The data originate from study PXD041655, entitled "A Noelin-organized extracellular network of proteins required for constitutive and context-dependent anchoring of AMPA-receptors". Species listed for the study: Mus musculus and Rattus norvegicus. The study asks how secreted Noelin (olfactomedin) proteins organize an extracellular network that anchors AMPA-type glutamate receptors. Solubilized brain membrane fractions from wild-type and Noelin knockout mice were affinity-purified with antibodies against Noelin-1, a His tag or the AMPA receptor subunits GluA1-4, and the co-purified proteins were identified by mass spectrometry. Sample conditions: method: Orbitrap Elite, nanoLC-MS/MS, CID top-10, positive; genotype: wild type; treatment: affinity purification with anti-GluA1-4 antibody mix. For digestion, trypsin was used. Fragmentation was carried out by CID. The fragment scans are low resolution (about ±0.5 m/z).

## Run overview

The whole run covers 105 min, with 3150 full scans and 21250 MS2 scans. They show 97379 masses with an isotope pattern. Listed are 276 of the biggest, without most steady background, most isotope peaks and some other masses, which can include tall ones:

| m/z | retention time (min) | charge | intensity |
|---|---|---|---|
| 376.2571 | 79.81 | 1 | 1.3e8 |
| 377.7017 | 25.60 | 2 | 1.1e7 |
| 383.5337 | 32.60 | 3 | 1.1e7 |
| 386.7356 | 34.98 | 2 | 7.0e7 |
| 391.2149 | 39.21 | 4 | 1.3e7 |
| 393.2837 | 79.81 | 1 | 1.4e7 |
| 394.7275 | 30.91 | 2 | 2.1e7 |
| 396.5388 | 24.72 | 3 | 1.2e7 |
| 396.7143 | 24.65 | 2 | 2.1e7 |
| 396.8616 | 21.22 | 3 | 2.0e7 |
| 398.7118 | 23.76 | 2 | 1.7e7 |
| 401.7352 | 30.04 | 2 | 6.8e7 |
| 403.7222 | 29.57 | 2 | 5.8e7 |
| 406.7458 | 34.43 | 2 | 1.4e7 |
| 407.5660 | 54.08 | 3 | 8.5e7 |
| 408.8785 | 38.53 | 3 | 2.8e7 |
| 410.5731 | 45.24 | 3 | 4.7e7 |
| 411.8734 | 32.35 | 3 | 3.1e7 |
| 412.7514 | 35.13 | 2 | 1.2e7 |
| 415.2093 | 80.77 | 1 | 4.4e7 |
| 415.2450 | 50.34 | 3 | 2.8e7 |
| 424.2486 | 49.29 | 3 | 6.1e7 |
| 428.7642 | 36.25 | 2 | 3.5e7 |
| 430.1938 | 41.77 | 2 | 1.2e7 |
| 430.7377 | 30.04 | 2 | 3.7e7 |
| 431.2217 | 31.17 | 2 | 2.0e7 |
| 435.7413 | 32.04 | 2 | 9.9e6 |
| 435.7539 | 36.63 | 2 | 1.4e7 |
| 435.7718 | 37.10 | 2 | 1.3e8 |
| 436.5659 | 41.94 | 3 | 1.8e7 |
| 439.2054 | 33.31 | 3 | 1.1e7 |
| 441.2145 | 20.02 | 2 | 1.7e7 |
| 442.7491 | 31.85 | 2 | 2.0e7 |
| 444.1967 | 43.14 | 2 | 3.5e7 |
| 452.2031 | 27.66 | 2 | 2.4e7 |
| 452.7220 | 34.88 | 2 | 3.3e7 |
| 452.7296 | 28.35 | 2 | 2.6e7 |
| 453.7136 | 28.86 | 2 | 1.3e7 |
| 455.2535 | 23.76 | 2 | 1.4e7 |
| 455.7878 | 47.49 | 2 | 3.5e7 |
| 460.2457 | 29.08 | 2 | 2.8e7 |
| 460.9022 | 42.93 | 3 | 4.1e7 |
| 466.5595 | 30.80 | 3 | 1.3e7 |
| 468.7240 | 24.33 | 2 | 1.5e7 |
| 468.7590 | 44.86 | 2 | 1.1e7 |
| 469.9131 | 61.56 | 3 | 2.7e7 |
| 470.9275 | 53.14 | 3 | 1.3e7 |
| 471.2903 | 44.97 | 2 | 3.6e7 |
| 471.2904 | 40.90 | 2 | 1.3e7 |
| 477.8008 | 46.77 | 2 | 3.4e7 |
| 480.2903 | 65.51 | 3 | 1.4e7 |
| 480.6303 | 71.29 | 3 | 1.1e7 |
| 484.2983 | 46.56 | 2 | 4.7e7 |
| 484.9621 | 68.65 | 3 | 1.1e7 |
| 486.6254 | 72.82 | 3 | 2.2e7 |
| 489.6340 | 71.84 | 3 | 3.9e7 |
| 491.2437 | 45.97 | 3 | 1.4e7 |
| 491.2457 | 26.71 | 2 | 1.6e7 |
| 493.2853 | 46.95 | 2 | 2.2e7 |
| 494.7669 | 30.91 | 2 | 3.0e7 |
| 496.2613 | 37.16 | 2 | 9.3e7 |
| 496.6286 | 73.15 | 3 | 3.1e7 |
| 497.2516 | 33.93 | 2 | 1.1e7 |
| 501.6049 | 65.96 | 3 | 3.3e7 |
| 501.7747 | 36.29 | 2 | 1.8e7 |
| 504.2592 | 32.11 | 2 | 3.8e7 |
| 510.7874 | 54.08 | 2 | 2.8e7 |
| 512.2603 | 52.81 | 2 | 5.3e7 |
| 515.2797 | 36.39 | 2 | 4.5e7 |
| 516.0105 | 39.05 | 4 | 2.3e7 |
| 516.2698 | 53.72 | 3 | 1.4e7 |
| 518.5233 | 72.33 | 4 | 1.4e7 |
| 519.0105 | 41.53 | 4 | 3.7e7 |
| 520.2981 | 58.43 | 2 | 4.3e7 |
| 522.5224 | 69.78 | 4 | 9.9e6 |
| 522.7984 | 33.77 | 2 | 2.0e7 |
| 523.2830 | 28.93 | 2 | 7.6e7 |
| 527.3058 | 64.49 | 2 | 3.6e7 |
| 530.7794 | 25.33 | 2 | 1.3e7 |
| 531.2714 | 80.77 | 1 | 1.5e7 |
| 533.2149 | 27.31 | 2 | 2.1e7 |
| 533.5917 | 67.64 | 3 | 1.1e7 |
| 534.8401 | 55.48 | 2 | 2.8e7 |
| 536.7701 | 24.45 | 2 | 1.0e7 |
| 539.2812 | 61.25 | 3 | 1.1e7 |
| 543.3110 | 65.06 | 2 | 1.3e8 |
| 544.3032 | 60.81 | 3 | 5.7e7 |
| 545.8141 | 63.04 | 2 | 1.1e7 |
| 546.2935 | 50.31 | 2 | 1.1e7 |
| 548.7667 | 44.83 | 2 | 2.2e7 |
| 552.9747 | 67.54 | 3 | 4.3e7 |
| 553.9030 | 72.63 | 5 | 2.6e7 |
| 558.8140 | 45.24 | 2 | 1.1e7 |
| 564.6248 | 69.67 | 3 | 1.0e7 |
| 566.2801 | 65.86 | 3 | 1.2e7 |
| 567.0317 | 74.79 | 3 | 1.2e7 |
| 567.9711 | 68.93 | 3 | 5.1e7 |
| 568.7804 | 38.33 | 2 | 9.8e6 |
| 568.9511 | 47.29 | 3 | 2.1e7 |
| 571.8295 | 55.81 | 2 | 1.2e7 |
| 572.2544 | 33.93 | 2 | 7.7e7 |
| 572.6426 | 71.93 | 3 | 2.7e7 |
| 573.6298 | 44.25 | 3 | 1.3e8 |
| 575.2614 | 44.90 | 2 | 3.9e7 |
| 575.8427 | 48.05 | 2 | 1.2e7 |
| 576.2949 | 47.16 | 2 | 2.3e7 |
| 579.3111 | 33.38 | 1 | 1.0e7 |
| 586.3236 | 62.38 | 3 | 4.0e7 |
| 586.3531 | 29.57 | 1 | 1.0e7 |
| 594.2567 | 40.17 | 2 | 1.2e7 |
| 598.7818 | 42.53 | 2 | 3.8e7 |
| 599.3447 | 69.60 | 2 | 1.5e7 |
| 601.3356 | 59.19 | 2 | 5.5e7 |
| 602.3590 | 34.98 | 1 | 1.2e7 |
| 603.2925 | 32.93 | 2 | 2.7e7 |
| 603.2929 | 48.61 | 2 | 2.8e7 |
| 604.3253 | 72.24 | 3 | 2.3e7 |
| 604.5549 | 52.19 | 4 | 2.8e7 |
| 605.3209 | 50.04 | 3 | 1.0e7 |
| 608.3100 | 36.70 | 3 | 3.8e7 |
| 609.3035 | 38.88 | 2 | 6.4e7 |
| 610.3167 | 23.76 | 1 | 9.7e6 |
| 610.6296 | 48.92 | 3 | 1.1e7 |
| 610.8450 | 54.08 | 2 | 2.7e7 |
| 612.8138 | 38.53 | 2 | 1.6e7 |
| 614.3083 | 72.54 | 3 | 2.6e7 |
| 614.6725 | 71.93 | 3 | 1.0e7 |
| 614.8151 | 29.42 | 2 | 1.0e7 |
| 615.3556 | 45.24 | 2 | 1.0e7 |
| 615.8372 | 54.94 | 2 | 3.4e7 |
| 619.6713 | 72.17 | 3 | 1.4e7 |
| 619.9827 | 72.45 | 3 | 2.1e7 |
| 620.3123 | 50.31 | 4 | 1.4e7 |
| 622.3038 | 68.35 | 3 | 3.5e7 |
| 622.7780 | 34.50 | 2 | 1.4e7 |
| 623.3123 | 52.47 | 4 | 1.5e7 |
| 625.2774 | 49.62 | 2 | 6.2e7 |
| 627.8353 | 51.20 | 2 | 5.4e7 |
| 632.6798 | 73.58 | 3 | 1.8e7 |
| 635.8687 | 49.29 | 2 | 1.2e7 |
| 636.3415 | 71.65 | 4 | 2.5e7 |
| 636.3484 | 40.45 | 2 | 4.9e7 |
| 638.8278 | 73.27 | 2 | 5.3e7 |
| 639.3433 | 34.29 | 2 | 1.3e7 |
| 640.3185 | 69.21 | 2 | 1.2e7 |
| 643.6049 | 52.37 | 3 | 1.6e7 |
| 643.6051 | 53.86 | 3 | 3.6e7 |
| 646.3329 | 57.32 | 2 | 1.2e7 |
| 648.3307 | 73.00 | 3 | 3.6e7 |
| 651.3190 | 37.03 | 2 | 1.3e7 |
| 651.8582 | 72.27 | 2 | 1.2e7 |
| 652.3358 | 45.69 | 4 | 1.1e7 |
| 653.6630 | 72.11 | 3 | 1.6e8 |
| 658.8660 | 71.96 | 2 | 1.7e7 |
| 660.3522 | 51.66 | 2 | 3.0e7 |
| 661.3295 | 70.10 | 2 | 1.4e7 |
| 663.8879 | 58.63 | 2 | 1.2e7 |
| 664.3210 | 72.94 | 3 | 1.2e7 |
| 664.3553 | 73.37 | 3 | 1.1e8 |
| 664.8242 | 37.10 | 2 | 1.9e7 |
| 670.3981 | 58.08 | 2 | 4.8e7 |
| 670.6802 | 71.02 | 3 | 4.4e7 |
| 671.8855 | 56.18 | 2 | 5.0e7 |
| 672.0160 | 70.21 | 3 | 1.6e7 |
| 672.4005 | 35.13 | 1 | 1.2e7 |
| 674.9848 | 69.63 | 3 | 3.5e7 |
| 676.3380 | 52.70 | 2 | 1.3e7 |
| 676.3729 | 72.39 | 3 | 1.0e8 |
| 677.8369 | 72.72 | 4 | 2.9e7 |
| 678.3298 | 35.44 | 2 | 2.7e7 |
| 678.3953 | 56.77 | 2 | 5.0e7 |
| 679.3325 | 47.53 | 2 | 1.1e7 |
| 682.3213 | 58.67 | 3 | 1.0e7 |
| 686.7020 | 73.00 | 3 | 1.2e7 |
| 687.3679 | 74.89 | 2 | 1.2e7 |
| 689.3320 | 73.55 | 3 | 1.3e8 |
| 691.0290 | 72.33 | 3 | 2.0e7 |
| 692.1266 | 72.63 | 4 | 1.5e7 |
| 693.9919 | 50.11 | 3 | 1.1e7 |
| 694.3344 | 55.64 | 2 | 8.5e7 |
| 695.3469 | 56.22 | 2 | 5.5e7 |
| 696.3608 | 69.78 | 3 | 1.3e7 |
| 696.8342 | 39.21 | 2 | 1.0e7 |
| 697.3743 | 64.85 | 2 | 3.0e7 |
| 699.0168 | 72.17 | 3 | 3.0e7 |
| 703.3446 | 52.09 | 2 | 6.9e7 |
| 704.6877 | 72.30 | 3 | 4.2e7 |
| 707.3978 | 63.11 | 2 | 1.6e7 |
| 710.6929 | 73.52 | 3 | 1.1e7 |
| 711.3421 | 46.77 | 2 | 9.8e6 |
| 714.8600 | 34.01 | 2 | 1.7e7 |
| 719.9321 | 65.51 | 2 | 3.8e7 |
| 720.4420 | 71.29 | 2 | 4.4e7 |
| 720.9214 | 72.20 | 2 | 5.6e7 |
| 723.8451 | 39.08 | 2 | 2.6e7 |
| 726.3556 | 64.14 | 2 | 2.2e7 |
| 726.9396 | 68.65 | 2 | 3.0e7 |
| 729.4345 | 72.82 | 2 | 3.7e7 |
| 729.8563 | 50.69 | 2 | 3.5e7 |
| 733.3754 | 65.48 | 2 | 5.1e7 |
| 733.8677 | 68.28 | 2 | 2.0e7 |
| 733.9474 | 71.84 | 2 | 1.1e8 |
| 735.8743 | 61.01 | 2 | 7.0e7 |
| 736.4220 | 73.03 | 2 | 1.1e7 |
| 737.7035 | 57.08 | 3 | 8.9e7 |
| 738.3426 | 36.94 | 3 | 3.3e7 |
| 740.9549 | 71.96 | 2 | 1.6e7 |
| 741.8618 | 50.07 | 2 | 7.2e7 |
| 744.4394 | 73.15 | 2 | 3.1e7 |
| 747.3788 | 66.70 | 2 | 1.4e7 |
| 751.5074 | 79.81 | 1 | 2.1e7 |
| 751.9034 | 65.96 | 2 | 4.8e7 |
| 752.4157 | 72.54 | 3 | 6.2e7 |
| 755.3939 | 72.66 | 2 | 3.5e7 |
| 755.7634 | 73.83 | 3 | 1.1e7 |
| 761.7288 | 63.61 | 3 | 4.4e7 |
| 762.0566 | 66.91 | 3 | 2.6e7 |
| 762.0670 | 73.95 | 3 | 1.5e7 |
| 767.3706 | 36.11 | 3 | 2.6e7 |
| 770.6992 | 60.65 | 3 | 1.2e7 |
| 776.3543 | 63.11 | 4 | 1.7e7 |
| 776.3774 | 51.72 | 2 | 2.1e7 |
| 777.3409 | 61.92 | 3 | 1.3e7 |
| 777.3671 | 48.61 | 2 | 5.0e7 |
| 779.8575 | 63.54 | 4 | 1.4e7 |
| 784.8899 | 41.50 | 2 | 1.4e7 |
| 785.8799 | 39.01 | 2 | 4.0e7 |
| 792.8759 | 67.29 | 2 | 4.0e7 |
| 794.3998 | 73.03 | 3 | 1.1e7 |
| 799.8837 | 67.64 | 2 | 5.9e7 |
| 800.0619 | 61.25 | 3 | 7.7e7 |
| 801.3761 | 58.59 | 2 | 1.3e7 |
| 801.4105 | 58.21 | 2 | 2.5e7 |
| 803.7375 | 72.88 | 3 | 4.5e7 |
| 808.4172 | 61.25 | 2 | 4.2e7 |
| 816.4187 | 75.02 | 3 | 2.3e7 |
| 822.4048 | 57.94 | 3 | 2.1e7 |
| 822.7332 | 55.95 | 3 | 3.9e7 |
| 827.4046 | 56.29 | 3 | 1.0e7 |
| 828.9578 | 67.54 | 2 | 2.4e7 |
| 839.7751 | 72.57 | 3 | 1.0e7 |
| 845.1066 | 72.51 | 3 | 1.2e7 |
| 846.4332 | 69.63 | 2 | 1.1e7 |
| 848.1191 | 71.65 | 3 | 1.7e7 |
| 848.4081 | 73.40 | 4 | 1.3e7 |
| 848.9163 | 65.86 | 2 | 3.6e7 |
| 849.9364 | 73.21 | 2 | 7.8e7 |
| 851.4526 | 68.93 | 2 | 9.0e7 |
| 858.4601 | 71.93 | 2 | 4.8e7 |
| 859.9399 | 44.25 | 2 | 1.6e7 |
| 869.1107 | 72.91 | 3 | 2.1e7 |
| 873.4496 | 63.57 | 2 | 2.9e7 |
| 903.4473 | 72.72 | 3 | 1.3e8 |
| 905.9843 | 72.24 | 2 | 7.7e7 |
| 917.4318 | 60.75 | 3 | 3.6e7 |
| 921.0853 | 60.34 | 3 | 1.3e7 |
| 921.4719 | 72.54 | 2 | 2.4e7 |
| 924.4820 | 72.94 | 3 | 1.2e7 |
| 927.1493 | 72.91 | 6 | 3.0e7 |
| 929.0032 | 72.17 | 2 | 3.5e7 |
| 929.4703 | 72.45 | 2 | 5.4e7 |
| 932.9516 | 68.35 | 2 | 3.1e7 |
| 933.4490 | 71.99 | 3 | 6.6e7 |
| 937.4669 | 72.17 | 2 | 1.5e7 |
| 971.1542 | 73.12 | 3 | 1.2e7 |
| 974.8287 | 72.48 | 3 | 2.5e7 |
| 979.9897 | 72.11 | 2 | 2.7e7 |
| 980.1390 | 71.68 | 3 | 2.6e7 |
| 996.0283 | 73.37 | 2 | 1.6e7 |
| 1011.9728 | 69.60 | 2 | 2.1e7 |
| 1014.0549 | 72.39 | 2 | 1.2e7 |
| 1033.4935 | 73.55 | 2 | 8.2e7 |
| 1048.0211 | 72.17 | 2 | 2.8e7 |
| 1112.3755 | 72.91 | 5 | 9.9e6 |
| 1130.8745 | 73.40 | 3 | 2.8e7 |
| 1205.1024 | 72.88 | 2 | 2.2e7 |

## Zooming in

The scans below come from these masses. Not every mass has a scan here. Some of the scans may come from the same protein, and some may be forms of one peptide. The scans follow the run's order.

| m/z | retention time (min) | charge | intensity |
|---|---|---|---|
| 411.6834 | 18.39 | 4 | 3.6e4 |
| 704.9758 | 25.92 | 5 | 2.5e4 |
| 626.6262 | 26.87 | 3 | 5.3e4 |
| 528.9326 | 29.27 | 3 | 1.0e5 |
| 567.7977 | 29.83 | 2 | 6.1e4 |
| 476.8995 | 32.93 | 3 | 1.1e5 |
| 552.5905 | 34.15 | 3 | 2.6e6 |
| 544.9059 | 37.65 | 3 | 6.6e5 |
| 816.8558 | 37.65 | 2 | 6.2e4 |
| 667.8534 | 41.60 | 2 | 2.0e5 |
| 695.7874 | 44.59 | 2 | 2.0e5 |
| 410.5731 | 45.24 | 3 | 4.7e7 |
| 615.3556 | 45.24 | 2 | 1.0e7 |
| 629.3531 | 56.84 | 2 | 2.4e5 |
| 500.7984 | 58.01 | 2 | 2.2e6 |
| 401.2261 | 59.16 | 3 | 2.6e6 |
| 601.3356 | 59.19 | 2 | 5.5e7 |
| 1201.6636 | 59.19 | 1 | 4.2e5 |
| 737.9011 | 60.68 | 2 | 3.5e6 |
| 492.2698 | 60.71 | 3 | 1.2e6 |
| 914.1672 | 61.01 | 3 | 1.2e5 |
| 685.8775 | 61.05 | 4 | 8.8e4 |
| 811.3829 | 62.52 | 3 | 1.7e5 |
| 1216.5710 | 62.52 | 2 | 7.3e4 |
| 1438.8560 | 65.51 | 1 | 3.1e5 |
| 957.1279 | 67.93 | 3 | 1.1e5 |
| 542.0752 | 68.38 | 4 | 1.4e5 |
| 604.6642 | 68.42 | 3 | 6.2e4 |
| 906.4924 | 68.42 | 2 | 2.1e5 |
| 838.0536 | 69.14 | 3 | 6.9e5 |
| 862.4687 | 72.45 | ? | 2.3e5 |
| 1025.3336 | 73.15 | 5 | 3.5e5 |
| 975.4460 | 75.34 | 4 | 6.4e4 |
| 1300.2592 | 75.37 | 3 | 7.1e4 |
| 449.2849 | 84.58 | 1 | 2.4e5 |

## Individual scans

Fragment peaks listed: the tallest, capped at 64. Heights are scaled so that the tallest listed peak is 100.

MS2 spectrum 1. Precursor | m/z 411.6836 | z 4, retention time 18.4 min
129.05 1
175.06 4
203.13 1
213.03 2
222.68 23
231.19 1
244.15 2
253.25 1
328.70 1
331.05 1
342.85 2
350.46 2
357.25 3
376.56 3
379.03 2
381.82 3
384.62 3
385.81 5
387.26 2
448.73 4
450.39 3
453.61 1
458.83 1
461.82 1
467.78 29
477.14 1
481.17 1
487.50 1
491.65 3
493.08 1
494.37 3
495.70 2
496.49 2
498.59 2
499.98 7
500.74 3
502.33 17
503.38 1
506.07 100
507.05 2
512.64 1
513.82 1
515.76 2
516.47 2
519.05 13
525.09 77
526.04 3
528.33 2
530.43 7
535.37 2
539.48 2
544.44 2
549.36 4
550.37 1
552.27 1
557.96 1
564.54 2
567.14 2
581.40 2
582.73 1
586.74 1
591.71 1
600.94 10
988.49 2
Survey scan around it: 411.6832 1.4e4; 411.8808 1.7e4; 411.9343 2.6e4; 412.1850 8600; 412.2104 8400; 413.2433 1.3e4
Best match: AGDGSEHC[+57.0215]SSPDLRR, probability 99%
Source protein: Janus kinase and microtubule interacting protein 2 (Jakmip2, D3YXK0)
Peak labels: {"506.07": "y13^3+", "525.09": "y14^3+", "467.78": "y12^3+", "222.68": "y3^2+", "519.05": "y14-H2O^3+", "600.94": "b12^2+", "448.73": "y11^3+", "175.06": "y1", "988.49": "b10", "495.70": "y8^2+"}

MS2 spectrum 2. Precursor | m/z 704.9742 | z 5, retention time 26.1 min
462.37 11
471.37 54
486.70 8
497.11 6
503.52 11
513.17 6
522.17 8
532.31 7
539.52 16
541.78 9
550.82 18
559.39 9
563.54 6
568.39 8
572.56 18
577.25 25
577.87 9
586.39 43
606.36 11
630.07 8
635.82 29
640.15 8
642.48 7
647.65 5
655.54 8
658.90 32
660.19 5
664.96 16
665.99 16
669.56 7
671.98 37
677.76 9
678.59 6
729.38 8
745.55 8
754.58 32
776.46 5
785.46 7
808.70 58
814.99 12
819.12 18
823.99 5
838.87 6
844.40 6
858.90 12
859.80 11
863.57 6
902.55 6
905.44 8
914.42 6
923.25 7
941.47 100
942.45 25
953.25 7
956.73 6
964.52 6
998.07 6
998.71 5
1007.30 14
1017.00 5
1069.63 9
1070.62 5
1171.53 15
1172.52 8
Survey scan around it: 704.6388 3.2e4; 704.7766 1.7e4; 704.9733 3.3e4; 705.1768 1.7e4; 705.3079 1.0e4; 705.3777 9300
Best match: unassigned

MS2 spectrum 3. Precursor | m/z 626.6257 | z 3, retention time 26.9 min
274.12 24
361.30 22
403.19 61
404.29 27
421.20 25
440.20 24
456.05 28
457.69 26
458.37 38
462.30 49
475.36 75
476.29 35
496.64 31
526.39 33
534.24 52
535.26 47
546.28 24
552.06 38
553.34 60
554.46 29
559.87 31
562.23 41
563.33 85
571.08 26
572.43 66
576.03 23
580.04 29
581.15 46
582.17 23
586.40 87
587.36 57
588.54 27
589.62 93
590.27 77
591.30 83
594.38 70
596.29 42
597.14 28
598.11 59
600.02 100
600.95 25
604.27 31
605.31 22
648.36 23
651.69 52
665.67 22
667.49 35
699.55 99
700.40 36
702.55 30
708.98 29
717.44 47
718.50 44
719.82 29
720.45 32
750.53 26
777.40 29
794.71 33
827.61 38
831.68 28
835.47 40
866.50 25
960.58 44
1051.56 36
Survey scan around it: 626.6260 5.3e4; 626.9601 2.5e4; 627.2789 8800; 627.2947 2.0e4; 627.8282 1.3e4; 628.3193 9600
Best match: KIVDSGVQTDDEETADR, probability 99%
Source protein: Protein piccolo (Pclo, Q9QYX7)
Peak labels: {"699.55": "b7", "591.30": "y5", "590.27": "y10^2+", "462.30": "y4", "835.47": "y7", "827.61": "b8", "700.40": "b7 isotope", "1051.56": "y9", "526.39": "y9^2+", "720.45": "y6", "580.04": "b11^2+", "708.98": "b13^2+", "750.53": "b14-H2O^2+", "571.08": "b11-H2O^2+", "866.50": "y16-H2O^2+", "361.30": "y3"}

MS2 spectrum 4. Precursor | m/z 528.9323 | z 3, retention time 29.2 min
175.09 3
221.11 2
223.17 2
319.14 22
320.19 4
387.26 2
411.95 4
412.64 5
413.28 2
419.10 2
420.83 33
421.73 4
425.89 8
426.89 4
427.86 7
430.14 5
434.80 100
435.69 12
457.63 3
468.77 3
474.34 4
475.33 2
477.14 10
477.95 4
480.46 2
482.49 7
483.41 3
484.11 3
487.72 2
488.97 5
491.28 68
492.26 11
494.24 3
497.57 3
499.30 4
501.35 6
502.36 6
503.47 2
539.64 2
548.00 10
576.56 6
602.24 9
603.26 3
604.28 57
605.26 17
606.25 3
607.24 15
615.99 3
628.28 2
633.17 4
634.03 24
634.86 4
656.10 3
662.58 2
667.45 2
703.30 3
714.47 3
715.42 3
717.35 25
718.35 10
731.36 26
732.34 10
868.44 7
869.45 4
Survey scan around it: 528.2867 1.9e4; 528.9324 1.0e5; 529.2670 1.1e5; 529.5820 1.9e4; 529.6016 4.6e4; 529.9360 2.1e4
Best match: RVMSQEHLLGDGSR, probability 99%
Source protein: Protein shisa-7 (Shisa7, Q8C3Q5)
Peak labels: {"434.80": "b7^2+", "491.28": "y5 or b8^2+", "604.28": "y6", "731.36": "b6", "717.35": "y7", "634.03": "b11^2+", "319.14": "y3", "605.26": "y6 isotope", "477.14": "y13^3+", "732.34": "b6 isotope", "548.00": "b9^2+", "718.35": "y7 isotope", "602.24": "b5", "427.86": "y8^2+", "868.44": "b7", "869.45": "b7 isotope", "175.09": "y1", "603.26": "b5 isotope", "387.26": "b3"}

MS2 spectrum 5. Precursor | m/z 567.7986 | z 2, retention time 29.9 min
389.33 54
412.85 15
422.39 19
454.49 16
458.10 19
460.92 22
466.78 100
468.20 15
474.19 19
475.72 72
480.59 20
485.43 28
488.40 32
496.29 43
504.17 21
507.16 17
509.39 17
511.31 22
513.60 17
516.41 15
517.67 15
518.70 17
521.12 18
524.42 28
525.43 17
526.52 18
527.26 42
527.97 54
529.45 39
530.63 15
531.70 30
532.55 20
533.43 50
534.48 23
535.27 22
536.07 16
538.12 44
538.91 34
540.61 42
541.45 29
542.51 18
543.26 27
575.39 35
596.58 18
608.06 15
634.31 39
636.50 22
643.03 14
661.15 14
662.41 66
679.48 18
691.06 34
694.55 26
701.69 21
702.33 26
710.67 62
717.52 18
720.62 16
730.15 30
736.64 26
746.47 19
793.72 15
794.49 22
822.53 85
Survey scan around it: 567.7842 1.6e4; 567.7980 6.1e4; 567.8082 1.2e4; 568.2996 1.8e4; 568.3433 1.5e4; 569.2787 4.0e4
Best match: LAQC[+57.0215]SSVTIR, probability 99%
Source protein: Diacylglycerol kinase gamma (Dgkg, Q91WG7)
Peak labels: {"822.53": "y7", "475.72": "y8^2+", "662.41": "y6", "389.33": "y3", "575.39": "y5", "488.40": "y4", "543.26": "b5-NH3", "746.47": "b7"}

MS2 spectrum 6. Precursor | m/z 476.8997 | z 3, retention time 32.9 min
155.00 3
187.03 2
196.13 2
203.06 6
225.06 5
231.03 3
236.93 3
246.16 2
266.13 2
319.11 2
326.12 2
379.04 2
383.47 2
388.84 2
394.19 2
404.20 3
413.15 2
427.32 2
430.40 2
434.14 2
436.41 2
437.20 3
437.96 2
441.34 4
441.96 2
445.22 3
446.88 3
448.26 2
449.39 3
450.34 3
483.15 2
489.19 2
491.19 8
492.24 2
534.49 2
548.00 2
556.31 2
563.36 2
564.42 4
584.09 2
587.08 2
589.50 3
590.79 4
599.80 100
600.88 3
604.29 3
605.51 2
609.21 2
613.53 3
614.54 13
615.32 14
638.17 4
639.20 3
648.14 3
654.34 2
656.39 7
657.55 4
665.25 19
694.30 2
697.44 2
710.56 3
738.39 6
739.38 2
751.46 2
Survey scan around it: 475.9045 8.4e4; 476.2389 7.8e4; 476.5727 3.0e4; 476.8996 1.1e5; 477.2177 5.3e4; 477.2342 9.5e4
Relative to scan 4, the neutral mass is about 156.10 Da lighter. Recurring here: scan 4's y3 and y6. Shifted by that mass: scan 4's b3 to 231.03 (b2 here).
Best match: VMSQEHLLGDGSR, probability 99%
Source protein: Protein shisa-7 (Shisa7, Q8C3Q5)
Peak labels: {"599.80": "y11^2+", "665.25": "y12^2+", "491.19": "y5", "203.06": "a2", "604.29": "y6", "231.03": "b2", "319.11": "y3", "434.14": "y4", "492.24": "y5 isotope"}

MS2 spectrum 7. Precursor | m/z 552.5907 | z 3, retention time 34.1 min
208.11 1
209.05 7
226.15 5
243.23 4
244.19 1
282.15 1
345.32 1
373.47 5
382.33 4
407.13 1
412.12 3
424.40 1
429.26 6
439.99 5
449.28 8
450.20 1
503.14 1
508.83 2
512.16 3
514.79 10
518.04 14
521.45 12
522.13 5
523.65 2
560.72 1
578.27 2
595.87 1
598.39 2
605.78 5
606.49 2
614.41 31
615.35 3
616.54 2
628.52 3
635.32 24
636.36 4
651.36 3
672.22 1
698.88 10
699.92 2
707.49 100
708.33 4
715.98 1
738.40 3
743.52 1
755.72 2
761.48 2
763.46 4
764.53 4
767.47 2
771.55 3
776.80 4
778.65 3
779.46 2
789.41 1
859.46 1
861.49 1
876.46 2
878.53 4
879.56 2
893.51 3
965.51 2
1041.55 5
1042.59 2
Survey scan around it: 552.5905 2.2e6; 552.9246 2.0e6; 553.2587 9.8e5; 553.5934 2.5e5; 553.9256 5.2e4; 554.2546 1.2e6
Best match: NKWWYDKGEC[+71.0371]GAK, probability 70%
Source protein: a variant or close relative of Glutamate receptor 2 (Gria2, P23819), if the peptide is right
Peak labels: {"707.49": "y11^2+", "614.41": "y10^2+", "635.32": "y6", "521.45": "y9^2+", "514.79": "y12^3+", "449.28": "y4", "429.26": "b3", "1041.55": "y9", "226.15": "b2-NH3", "439.99": "y8^2+", "763.46": "y7", "382.33": "y7^2+", "243.23": "b2", "636.36": "y6 isotope", "878.53": "y8", "893.51": "b6", "771.55": "y12^2+", "1042.59": "y9 isotope", "879.56": "y8 isotope", "450.20": "y4 isotope"}

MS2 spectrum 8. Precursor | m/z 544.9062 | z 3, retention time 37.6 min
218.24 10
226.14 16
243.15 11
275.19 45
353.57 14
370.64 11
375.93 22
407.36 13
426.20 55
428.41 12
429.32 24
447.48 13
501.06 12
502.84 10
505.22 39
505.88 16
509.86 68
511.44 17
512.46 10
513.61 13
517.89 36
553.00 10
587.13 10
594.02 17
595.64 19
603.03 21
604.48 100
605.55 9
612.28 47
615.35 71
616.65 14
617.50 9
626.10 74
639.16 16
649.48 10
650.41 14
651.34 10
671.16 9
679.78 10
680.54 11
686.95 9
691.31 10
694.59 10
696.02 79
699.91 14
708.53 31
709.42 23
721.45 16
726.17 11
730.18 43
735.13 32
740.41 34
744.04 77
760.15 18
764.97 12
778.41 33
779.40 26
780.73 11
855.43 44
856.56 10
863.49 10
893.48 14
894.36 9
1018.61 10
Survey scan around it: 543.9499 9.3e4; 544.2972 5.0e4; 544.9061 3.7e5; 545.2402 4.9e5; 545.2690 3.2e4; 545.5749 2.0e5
Best match: NKWWYDKGEC[+47.9847]GAK, probability 90%
Source protein: a variant or close relative of Glutamate receptor 2 (Gria2, P23819)
Peak labels: {"604.48": "b9^2+", "696.02": "y11^2+", "744.04": "b12^2+", "615.35": "b4", "509.86": "y9^2+", "426.20": "y4", "612.28": "y6", "275.19": "y3", "855.43": "y8", "740.41": "y7", "778.41": "b5", "708.53": "b11^2+", "429.32": "b3", "603.03": "y10^2+", "760.15": "y12^2+", "511.44": "b7^2+", "226.14": "b2-NH3", "893.48": "b6", "447.48": "b6^2+", "428.41": "y8^2+", "243.15": "b2", "370.64": "y7^2+", "218.24": "y2", "1018.61": "y9", "856.56": "y8 isotope", "679.78": "b10^2+", "894.36": "b6 isotope"}

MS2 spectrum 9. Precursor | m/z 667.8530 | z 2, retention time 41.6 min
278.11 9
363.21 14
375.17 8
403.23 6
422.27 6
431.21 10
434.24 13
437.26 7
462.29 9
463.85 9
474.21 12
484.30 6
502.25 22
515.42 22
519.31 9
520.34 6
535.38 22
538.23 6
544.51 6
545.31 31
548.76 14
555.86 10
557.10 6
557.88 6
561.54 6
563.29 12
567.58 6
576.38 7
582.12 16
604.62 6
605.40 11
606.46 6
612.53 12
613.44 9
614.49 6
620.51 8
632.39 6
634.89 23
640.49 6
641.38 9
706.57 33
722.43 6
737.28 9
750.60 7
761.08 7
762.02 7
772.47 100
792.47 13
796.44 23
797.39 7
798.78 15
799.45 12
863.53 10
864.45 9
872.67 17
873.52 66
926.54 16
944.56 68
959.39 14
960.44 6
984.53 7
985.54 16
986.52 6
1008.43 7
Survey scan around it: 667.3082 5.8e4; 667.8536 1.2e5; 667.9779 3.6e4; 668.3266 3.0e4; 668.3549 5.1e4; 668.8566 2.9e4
Best match: GYGIATPK[+27.9949]GSSLR, probability 80%; alternatively GYGIATPKGS[+27.9949]SLR, probability 5%
Too few site-determining ions to place the modification firmly.
Source protein: a variant or close relative of Glutamate receptor 2 (Gria2, P23819)
Peak labels (best match): {"772.47": "y7", "944.56": "y9", "873.52": "y8", "545.31": "b6-H2O", "502.25": "y5-NH3", "926.54": "y9-H2O", "363.21": "a4", "434.24": "a5", "799.45": "b8-NH3", "563.29": "b6", "278.11": "b3", "462.29": "b5 or y4", "519.31": "y5", "375.17": "y3", "632.39": "a7"}

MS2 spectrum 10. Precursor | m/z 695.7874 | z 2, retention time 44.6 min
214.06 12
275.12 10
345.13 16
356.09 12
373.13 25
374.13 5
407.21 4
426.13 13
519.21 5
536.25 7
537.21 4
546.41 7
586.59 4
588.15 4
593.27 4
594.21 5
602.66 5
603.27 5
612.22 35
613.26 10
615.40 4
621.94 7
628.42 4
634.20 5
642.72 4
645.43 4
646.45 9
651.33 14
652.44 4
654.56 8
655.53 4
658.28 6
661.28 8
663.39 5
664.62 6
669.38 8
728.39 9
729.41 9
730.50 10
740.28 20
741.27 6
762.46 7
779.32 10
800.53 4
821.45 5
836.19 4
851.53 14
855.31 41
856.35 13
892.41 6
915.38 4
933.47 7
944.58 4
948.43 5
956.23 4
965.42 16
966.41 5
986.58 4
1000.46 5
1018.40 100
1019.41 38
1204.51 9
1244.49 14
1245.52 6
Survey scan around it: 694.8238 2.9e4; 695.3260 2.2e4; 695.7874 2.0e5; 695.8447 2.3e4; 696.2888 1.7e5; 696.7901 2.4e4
Against scan 8, this peptide measures about 242.14 Da lighter. Recurring here: that scan's y3, y4, y6, y7, y8 and y9. Shifted by that mass: that scan's b4 to 373.13 (b2 here), b5 to 536.25 (b3 here), b6 to 651.33 (b4 here).
Best match: WWYDKGEC[+47.9847]GAK, probability 90%
Source protein: a variant or close relative of Glutamate receptor 2 (Gria2, P23819)
Peak labels: {"1018.40": "y9", "855.31": "y8", "1019.41": "y9 isotope", "612.22": "y6", "373.13": "b2", "740.28": "y7", "345.13": "a2", "965.42": "b7", "1244.49": "b10", "651.33": "b4", "856.35": "y8 isotope", "426.13": "y4", "356.09": "b2-NH3", "779.32": "b5", "275.12": "y3", "613.26": "y6 isotope", "1204.51": "y10", "536.25": "b3", "1245.52": "b10 isotope", "741.27": "y7 isotope", "966.41": "b7 isotope", "594.21": "y6-H2O", "1000.46": "y9-H2O", "948.43": "b7-NH3", "374.13": "b2 isotope", "519.21": "b3-NH3", "652.44": "b4 isotope"}

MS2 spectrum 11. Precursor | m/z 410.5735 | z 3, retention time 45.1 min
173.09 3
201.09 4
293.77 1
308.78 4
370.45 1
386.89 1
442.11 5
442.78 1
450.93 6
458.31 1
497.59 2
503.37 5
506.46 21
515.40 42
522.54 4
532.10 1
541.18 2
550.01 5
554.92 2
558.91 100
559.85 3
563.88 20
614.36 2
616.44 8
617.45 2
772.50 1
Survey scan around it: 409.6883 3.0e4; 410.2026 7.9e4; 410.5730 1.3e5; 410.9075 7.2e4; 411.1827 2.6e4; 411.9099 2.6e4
Best match: LSEQGVLDKLK, probability 99%
Source protein: a variant or close relative of Glutamate receptor 2 (Gria2, P23819)
Peak labels: {"558.91": "y10^2+", "515.40": "y9^2+", "506.46": "y9-H2O^2+", "616.44": "y5", "450.93": "y8^2+", "503.37": "y4", "550.01": "y10-H2O^2+", "308.78": "y5^2+", "201.09": "b2", "173.09": "a2", "614.36": "b6", "617.45": "y5 isotope", "458.31": "b4", "772.50": "y7"}

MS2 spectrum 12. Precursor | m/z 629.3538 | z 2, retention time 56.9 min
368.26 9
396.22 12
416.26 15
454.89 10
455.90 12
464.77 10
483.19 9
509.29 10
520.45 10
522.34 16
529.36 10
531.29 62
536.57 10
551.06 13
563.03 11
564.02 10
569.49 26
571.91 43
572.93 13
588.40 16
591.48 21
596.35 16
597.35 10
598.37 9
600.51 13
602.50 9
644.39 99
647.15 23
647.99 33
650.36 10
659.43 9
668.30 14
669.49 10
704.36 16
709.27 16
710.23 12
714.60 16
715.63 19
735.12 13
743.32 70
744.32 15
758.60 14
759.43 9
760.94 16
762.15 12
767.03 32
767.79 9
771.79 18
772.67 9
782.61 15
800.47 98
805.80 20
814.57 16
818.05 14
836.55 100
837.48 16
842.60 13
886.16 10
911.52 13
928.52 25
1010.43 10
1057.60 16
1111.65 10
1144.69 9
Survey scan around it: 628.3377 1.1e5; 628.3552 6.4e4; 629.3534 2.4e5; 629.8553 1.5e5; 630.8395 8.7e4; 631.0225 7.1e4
Against scan 11, the neutral mass is about 27.99 Da heavier. Moved by the same mass, divided by the ion's charge: that scan's y4 to 531.29, y5 to 644.39, y7 to 800.47, y8^2+ to 464.77, y9^2+ to 529.36.
Best match: LSEQGVLDK[+27.9949]LK, probability 80%; alternatively LSEQGVLDKLK[+27.9949], probability 5%
Too few site-determining ions to place the modification firmly.
Source protein: a variant or close relative of Glutamate receptor 2 (Gria2, P23819)
Peak labels (best match): {"644.39": "y5", "800.47": "y7", "743.32": "y6", "531.29": "y4", "928.52": "y8", "709.27": "b7-H2O", "596.35": "b6-H2O", "1057.60": "y9", "416.26": "y3", "744.32": "y6 isotope", "911.52": "y8-NH3", "464.77": "y8^2+", "529.36": "y9^2+", "1111.65": "b10", "1144.69": "y10"}

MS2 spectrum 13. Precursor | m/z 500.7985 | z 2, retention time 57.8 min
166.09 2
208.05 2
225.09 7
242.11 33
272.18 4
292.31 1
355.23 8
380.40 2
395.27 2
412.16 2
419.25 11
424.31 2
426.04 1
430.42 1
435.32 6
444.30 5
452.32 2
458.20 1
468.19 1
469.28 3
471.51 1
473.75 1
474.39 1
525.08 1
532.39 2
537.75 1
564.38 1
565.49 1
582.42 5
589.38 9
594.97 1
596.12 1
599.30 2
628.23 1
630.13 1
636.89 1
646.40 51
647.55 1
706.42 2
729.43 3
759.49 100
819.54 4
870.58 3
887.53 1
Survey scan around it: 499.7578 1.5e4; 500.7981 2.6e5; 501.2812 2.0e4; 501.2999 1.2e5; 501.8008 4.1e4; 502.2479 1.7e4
Best match: IQIGGLFPR, probability 99%
Source protein: Glutamate receptor 2 (Gria2, P23819)
Peak labels: {"759.49": "y7", "646.40": "y6", "242.11": "b2", "419.25": "y3", "589.38": "y5", "355.23": "b3", "225.09": "b2-NH3", "582.42": "b6", "444.30": "y8^2+", "272.18": "y2", "870.58": "y8-NH3", "469.28": "b5", "729.43": "b7", "532.39": "y4", "452.32": "b5-NH3", "647.55": "y6 isotope"}

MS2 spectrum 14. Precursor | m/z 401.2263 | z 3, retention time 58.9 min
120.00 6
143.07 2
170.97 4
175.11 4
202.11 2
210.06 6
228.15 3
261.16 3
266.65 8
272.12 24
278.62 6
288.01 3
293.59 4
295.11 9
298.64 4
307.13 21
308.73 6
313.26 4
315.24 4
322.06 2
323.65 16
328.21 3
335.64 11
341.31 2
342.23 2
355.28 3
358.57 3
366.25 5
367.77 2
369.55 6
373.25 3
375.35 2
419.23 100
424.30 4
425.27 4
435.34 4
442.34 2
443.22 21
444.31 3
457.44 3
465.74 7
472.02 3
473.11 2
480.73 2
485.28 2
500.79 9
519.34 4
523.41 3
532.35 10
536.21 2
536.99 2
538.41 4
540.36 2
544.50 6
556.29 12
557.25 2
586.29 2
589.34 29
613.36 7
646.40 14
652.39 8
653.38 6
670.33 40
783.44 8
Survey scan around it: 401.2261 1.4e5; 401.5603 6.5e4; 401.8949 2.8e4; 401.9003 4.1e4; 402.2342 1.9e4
Compared with scan 13, this peptide measures about 201.07 Da heavier. Recurring here: scan 13's y2, y3, y4, y5 and y6. Moved by the same mass: scan 13's b2 to 443.22 (b4 here), b3 to 556.29 (b5 here), b5 to 670.33 (b7 here), b6 to 783.44 (b8 here).
Best match: NSIQIGGLFPR, probability 99%
Source protein: Glutamate receptor 2 (Gria2, P23819)
Peak labels: {"419.23": "y3", "670.33": "b7", "589.34": "y5", "272.12": "y2", "307.13": "b6^2+", "443.22": "b4", "323.65": "y6^2+", "646.40": "y6", "556.29": "b5", "335.64": "b7^2+", "532.35": "y4", "500.79": "y9^2+", "295.11": "y5^2+", "783.44": "b8", "613.36": "b6", "120.00": "imm. F", "175.11": "y1", "557.25": "b5 isotope", "202.11": "b2"}

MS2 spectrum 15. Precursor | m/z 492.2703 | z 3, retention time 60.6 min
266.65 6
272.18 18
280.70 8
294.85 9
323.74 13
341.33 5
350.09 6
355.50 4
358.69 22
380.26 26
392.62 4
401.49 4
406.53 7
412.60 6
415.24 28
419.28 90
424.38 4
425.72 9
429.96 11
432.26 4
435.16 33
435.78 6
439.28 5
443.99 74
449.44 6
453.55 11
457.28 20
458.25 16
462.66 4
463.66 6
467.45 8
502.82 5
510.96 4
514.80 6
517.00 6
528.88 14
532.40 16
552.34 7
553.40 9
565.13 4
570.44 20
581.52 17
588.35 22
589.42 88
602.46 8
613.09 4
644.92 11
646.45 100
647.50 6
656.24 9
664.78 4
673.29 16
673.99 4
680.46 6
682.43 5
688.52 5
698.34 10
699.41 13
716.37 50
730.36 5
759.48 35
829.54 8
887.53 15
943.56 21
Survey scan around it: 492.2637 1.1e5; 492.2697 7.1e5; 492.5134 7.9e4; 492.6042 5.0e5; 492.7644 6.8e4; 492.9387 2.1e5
Relative to scan 14, the neutral mass is about 273.13 Da heavier. Shared peaks include that scan's y2, y3, y4, y5, y6 and y6^2+. Shifted by that mass, divided by the ion's charge: scan 14's b4 to 716.37 (b7 here), b5 to 829.54 (b8 here), b6^2+ to 443.99 (b9^2+ here), b7 to 943.56 (b10 here).
Best match: VSSNSIQIGGLFPR, probability 99%
Source protein: Glutamate receptor 2 (Gria2, P23819)
Peak labels: {"646.45": "y6", "419.28": "y3", "589.42": "y5", "443.99": "b9^2+", "716.37": "b7", "759.48": "y7", "415.24": "b8^2+", "380.26": "y7^2+", "588.35": "b6", "358.69": "b7^2+", "943.56": "b10", "457.28": "b5-H2O", "272.18": "y2", "532.40": "y4", "887.53": "y8", "528.88": "b11^2+", "699.41": "b7-NH3", "323.74": "y6^2+", "644.92": "y12^2+", "698.34": "b7-H2O", "829.54": "b8", "602.46": "b12^2+", "647.50": "y6 isotope", "688.52": "y13^2+"}

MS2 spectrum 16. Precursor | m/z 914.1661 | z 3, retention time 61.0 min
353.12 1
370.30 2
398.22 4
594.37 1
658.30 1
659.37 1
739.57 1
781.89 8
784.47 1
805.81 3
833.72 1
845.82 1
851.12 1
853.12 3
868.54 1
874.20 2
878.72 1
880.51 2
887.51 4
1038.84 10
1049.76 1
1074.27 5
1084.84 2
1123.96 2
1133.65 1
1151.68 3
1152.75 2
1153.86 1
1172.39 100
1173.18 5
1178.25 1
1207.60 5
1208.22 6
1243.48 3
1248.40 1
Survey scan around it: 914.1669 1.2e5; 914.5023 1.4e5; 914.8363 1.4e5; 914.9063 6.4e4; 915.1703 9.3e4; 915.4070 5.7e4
Best match: LAAAAPVAPTAIVTAHADAIPTVEATAAR, probability 90%
Source protein: Protein piccolo (Pclo, Q9QYX7)
Peak labels: {"1172.39": "y24^2+", "1038.84": "y21^2+", "781.89": "y24^3+", "1207.60": "y25^2+", "1074.27": "y22^2+", "398.22": "b5", "805.81": "y25^3+", "853.12": "y27^3+", "1243.48": "y26^2+"}

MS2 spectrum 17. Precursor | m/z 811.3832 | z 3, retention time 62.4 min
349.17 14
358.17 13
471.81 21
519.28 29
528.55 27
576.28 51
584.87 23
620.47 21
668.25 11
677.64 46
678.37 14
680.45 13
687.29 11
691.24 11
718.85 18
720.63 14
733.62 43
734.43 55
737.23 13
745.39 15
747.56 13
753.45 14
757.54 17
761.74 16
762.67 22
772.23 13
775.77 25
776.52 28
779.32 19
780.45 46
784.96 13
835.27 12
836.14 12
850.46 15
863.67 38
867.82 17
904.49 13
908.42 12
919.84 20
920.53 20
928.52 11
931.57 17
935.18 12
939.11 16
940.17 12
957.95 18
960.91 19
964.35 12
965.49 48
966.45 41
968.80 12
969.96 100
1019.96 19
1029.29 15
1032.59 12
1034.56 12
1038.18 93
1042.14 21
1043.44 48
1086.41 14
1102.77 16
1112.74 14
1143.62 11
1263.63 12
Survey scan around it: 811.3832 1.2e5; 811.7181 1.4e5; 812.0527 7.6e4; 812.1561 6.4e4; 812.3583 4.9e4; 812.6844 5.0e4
Best match: DLEPDYPTYLSSSTSSIGGISSR, probability 90%
Source protein: Protein piccolo (Pclo, Q9QYX7)
Peak labels: {"1038.18": "y20^2+", "576.28": "y6", "733.62": "b6", "863.67": "y9", "519.28": "y5", "776.52": "y8", "931.57": "b8", "1102.77": "y21^2+", "850.46": "y17^2+", "349.17": "y3", "1086.41": "b21^2+", "358.17": "b3"}

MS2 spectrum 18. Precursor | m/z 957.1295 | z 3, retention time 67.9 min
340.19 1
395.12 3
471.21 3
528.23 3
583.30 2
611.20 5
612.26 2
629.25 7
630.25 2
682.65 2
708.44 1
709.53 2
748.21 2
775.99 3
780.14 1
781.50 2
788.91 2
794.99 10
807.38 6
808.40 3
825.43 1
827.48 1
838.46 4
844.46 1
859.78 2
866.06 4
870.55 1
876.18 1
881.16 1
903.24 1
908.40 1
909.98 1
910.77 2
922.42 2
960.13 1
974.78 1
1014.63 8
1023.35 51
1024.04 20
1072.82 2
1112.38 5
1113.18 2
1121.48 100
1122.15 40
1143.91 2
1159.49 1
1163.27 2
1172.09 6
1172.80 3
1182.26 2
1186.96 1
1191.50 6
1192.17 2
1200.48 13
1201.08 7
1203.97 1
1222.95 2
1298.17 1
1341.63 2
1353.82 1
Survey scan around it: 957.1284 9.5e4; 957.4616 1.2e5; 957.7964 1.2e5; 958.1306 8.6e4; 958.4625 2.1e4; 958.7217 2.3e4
Best match: [-17.0265]-QDIMGTPVPETTLYHTFQQSSLQHK, probability 99%
Source protein: Connector enhancer of kinase suppressor of ras 2 (Cnksr2, Q80YA9)
Peak labels: {"1121.48": "y19^2+", "1023.35": "y17^2+", "1200.48": "y21^2+", "629.25": "b6", "807.38": "b8-H2O", "611.20": "b6-H2O", "395.12": "y3-NH3", "471.21": "b4", "528.23": "b5", "1072.82": "y18^2+", "630.25": "b6 isotope"}

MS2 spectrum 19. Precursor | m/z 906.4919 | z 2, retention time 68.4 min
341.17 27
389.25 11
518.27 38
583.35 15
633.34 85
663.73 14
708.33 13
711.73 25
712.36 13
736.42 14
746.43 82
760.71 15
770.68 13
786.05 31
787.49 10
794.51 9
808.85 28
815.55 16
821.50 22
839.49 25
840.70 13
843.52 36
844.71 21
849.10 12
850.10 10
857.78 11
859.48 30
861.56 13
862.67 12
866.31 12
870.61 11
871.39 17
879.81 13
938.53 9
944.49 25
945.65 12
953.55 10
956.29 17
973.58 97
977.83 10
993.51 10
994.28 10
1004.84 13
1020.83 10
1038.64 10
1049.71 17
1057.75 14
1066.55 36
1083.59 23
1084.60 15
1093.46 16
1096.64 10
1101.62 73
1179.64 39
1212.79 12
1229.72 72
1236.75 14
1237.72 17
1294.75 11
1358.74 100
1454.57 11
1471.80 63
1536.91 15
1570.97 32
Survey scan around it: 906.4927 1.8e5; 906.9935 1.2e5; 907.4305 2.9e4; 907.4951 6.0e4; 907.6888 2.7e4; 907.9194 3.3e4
Best match: LQVIEQQNIIDELTR, probability 99%
Source protein: Janus kinase and microtubule interacting protein 2 (Jakmip2, D3YXK0)
Peak labels: {"1358.74": "y11", "973.58": "y8", "633.34": "y5", "746.43": "y6", "1101.62": "y9", "1229.72": "y10", "1471.80": "y12", "1179.64": "b10", "518.27": "y4", "1066.55": "b9", "1570.97": "y13", "786.05": "y13^2+", "859.48": "y7", "341.17": "b3", "839.49": "b7", "1083.59": "y9-H2O", "821.50": "b7-H2O", "583.35": "b5", "1536.91": "b13", "736.42": "y12^2+", "1294.75": "b11", "389.25": "y3", "953.55": "b8", "1038.64": "a9"}

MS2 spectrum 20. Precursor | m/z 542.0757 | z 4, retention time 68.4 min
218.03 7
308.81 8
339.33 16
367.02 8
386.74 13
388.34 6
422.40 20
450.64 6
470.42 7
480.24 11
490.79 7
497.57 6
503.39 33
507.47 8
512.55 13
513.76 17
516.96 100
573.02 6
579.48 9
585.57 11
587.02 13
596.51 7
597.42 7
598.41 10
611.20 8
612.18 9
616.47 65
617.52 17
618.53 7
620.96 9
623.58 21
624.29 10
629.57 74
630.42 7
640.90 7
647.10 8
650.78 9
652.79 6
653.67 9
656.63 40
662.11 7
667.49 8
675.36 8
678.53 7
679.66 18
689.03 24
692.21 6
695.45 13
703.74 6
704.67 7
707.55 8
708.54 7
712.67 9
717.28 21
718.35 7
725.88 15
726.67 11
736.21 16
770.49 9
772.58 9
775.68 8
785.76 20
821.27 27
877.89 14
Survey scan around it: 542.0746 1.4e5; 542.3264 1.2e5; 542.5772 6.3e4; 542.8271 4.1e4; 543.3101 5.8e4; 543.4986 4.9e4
Compared with scan 11, this peptide measures about 935.58 Da heavier. Recurring here: scan 11's y4, y5, y5^2+ and y7.
Best match: TPVNLAVLKLSEQGVLDKLK, probability 99%
Source protein: a variant or close relative of Glutamate receptor 2 (Gria2, P23819)
Peak labels: {"616.47": "y5", "656.63": "y18^3+", "503.39": "y4", "821.27": "y15^2+", "785.76": "y14^2+", "679.66": "y12^2+", "617.52": "y5 isotope", "736.21": "y13^2+", "725.88": "b14^2+", "877.89": "y16^2+", "695.45": "b7", "585.57": "y16^3+", "598.41": "y5-H2O", "772.58": "y7", "775.68": "b15^2+", "308.81": "y5^2+", "596.51": "b6", "678.53": "b7-NH3", "388.34": "y3"}

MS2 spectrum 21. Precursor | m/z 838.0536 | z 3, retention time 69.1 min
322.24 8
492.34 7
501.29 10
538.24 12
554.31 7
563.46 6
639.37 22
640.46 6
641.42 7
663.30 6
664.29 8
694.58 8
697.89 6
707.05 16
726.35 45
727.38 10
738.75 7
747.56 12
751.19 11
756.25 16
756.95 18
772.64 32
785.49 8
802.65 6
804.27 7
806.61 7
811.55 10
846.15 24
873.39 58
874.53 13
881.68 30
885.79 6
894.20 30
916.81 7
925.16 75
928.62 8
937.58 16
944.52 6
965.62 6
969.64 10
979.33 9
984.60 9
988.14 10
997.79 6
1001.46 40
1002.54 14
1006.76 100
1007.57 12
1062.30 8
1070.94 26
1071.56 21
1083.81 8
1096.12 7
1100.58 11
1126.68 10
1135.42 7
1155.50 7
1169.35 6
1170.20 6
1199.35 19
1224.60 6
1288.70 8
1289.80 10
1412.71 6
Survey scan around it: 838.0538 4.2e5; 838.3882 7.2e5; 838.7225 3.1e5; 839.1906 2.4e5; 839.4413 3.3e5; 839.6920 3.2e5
Best match: GADQEYSAFRVGMVQFSTSEFR, probability 99%
Source protein: Glutamate receptor 2 (Gria2, P23819)
Peak labels: {"1006.76": "y17^2+", "925.16": "y16^2+", "873.39": "y7", "726.35": "y6", "1001.46": "y8", "772.64": "y13^2+", "894.20": "b16^2+", "881.68": "y15^2+", "1070.94": "y18^2+", "846.15": "y14^2+", "639.37": "y5", "756.25": "b14^2+", "937.58": "b17^2+", "707.05": "b13^2+", "1002.54": "y8 isotope", "874.53": "y7 isotope", "747.56": "b14-H2O^2+", "538.24": "y4", "751.19": "b7", "1100.58": "y9", "727.38": "y6 isotope", "501.29": "y8^2+ or b5", "811.55": "b15-H2O^2+", "988.14": "b18^2+", "694.58": "y12^2+", "928.62": "b17-H2O^2+", "1288.70": "y11", "322.24": "y2", "664.29": "b6", "641.42": "b12^2+", "804.27": "b8-H2O", "1096.12": "b20^2+", "1412.71": "b13", "697.89": "b13-H2O^2+", "640.46": "y5 isotope", "563.46": "b10^2+", "1224.60": "b11"}

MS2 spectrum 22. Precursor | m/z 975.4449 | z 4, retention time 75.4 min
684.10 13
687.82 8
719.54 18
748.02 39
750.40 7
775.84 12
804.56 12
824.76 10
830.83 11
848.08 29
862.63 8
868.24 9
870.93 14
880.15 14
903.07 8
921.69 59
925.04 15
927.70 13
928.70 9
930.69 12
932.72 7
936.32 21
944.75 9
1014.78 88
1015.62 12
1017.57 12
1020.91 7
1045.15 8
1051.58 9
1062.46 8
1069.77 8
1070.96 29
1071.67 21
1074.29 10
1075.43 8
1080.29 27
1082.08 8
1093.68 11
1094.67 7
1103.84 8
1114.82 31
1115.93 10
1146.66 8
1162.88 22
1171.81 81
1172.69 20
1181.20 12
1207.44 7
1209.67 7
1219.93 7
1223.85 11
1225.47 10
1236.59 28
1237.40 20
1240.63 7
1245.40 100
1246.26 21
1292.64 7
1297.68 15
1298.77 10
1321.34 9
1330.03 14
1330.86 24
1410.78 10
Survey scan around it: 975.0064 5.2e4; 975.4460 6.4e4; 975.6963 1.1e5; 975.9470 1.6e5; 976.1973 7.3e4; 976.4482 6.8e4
Best match: ETQSSESTNEFGIFNSLWFSLGAFMRQGC[+57.0215]DISPR, probability 99%
Source protein: a variant or close relative of Glutamate receptor 2 (Gria2, P23819)
Peak labels: {"1245.40": "y21^2+", "1014.78": "y17^2+", "1171.81": "y20^2+", "921.69": "y16^2+", "748.02": "y13^2+", "1114.82": "y19^2+", "1070.96": "y18^2+", "848.08": "y15^2+", "719.54": "y12^2+", "1297.68": "b12", "1330.03": "y23^2+", "804.56": "y7 or y14^2+", "1223.85": "y32^3+", "1298.77": "b12 isotope", "1410.78": "b13", "868.24": "y22^3+", "1146.66": "b20^2+", "1292.64": "y22-H2O^2+", "1240.63": "b11"}

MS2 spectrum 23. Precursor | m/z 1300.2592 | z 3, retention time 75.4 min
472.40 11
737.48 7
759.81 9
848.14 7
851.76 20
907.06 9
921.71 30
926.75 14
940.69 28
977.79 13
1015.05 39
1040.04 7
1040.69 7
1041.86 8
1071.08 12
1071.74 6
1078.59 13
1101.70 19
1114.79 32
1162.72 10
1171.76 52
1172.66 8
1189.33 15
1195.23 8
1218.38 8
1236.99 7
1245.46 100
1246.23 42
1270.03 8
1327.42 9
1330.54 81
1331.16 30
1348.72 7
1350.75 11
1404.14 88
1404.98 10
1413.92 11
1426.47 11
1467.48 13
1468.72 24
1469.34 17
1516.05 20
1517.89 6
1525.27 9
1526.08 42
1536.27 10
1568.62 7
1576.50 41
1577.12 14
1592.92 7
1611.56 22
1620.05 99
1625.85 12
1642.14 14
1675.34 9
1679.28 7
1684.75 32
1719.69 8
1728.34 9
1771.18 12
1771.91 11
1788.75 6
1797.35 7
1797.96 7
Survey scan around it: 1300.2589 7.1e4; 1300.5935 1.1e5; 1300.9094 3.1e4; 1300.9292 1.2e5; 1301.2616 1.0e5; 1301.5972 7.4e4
The same neutral mass as scan 22, at another charge and at about the same time. Recurring here: that scan's y15^2+, y16^2+, y18^2+, y19^2+, y20^2+ and y21^2+.
Best match: ETQSSESTNEFGIFNSLWFSLGAFMRQGC[+57.0215]DISPR, probability 90%
Source protein: a variant or close relative of Glutamate receptor 2 (Gria2, P23819)
Peak labels: {"1245.46": "y21^2+", "1404.14": "y24^2+", "1330.54": "y23^2+", "1171.76": "y20^2+", "1114.79": "y19^2+", "921.71": "y16^2+", "1577.12": "b28^2+", "1771.18": "y31^2+ or b31^2+", "1071.08": "y18^2+", "472.40": "y4", "1162.72": "y20-H2O^2+", "1525.27": "y26^2+", "1348.72": "y11-H2O", "848.14": "y15^2+"}

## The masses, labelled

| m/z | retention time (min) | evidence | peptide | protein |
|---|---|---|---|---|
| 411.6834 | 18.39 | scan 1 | AGDGSEHC[+57.0215]SSPDLRR | Jakmip2 |
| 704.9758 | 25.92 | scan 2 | not assigned | - |
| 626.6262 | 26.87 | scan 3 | KIVDSGVQTDDEETADR | Pclo |
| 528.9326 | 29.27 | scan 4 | RVMSQEHLLGDGSR | Shisa7 |
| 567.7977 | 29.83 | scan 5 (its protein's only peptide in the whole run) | LAQC[+57.0215]SSVTIR | Dgkg (rests on one peptide) |
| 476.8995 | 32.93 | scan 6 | VMSQEHLLGDGSR | Shisa7 |
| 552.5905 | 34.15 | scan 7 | NKWWYDKGEC[+71.0371]GAK (uncertain) | a variant or close relative of Gria2, if the peptide is right |
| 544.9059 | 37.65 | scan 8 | NKWWYDKGEC[+47.9847]GAK | a variant or close relative of Gria2 |
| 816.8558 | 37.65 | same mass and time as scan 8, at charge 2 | NKWWYDKGEC[+47.9847]GAK | a variant or close relative of Gria2 |
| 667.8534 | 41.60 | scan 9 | GYGIATPK[+27.9949]GSSLR (site uncertain) | a variant or close relative of Gria2 |
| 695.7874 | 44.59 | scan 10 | WWYDKGEC[+47.9847]GAK | a variant or close relative of Gria2 |
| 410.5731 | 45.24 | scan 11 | LSEQGVLDKLK | a variant or close relative of Gria2 |
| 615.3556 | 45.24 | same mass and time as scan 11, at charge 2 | LSEQGVLDKLK | a variant or close relative of Gria2 |
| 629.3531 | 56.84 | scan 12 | LSEQGVLDK[+27.9949]LK (site uncertain) | a variant or close relative of Gria2 |
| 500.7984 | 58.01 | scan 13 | IQIGGLFPR | Gria2 |
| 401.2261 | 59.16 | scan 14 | NSIQIGGLFPR | Gria2 |
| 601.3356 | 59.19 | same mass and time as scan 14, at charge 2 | NSIQIGGLFPR | Gria2 |
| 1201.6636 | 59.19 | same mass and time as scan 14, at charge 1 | NSIQIGGLFPR | Gria2 |
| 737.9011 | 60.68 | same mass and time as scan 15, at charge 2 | VSSNSIQIGGLFPR | Gria2 |
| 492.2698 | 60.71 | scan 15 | VSSNSIQIGGLFPR | Gria2 |
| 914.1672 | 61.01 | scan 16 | LAAAAPVAPTAIVTAHADAIPTVEATAAR | Pclo |
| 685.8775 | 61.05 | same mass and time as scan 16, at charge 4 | LAAAAPVAPTAIVTAHADAIPTVEATAAR | Pclo |
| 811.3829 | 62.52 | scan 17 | DLEPDYPTYLSSSTSSIGGISSR | Pclo |
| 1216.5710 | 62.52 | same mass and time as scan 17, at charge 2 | DLEPDYPTYLSSSTSSIGGISSR | Pclo |
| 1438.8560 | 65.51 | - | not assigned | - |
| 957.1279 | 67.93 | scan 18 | [-17.0265]-QDIMGTPVPETTLYHTFQQSSLQHK | Cnksr2 |
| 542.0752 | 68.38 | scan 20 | TPVNLAVLKLSEQGVLDKLK | a variant or close relative of Gria2 |
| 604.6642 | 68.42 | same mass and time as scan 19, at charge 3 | LQVIEQQNIIDELTR | Jakmip2 |
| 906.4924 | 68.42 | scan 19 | LQVIEQQNIIDELTR | Jakmip2 |
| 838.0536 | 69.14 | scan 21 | GADQEYSAFRVGMVQFSTSEFR | Gria2 |
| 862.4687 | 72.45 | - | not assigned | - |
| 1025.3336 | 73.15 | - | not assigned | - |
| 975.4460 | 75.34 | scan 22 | ETQSSESTNEFGIFNSLWFSLGAFMRQGC[+57.0215]DISPR | a variant or close relative of Gria2 |
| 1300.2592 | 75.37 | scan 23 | ETQSSESTNEFGIFNSLWFSLGAFMRQGC[+57.0215]DISPR | a variant or close relative of Gria2 |
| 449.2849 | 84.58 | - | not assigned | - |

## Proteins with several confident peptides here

- Scans 1 and 19: 2 peptides of Janus kinase and microtubule interacting protein 2 (Jakmip2, D3YXK0). These scans cover residues 269-283 and 394-408 of its 820 residues.
- Scans 3, 16 and 17: 3 peptides of Protein piccolo (Pclo, Q9QYX7). These scans cover residues 2373-2401, 3368-3384 and 4139-4161 of its 5068 residues.
- Scans 4 and 6: 2 peptides of Protein shisa-7 (Shisa7, Q8C3Q5). These scans cover residues 402-415 of its 558 residues.
- Scans 8, 9, 10, 11, 12, 13, 14, 15, 20, 21, 22 and 23: 10 peptides of Glutamate receptor 2 (Gria2, P23819) or of its close relatives. Scan 7 may belong here too.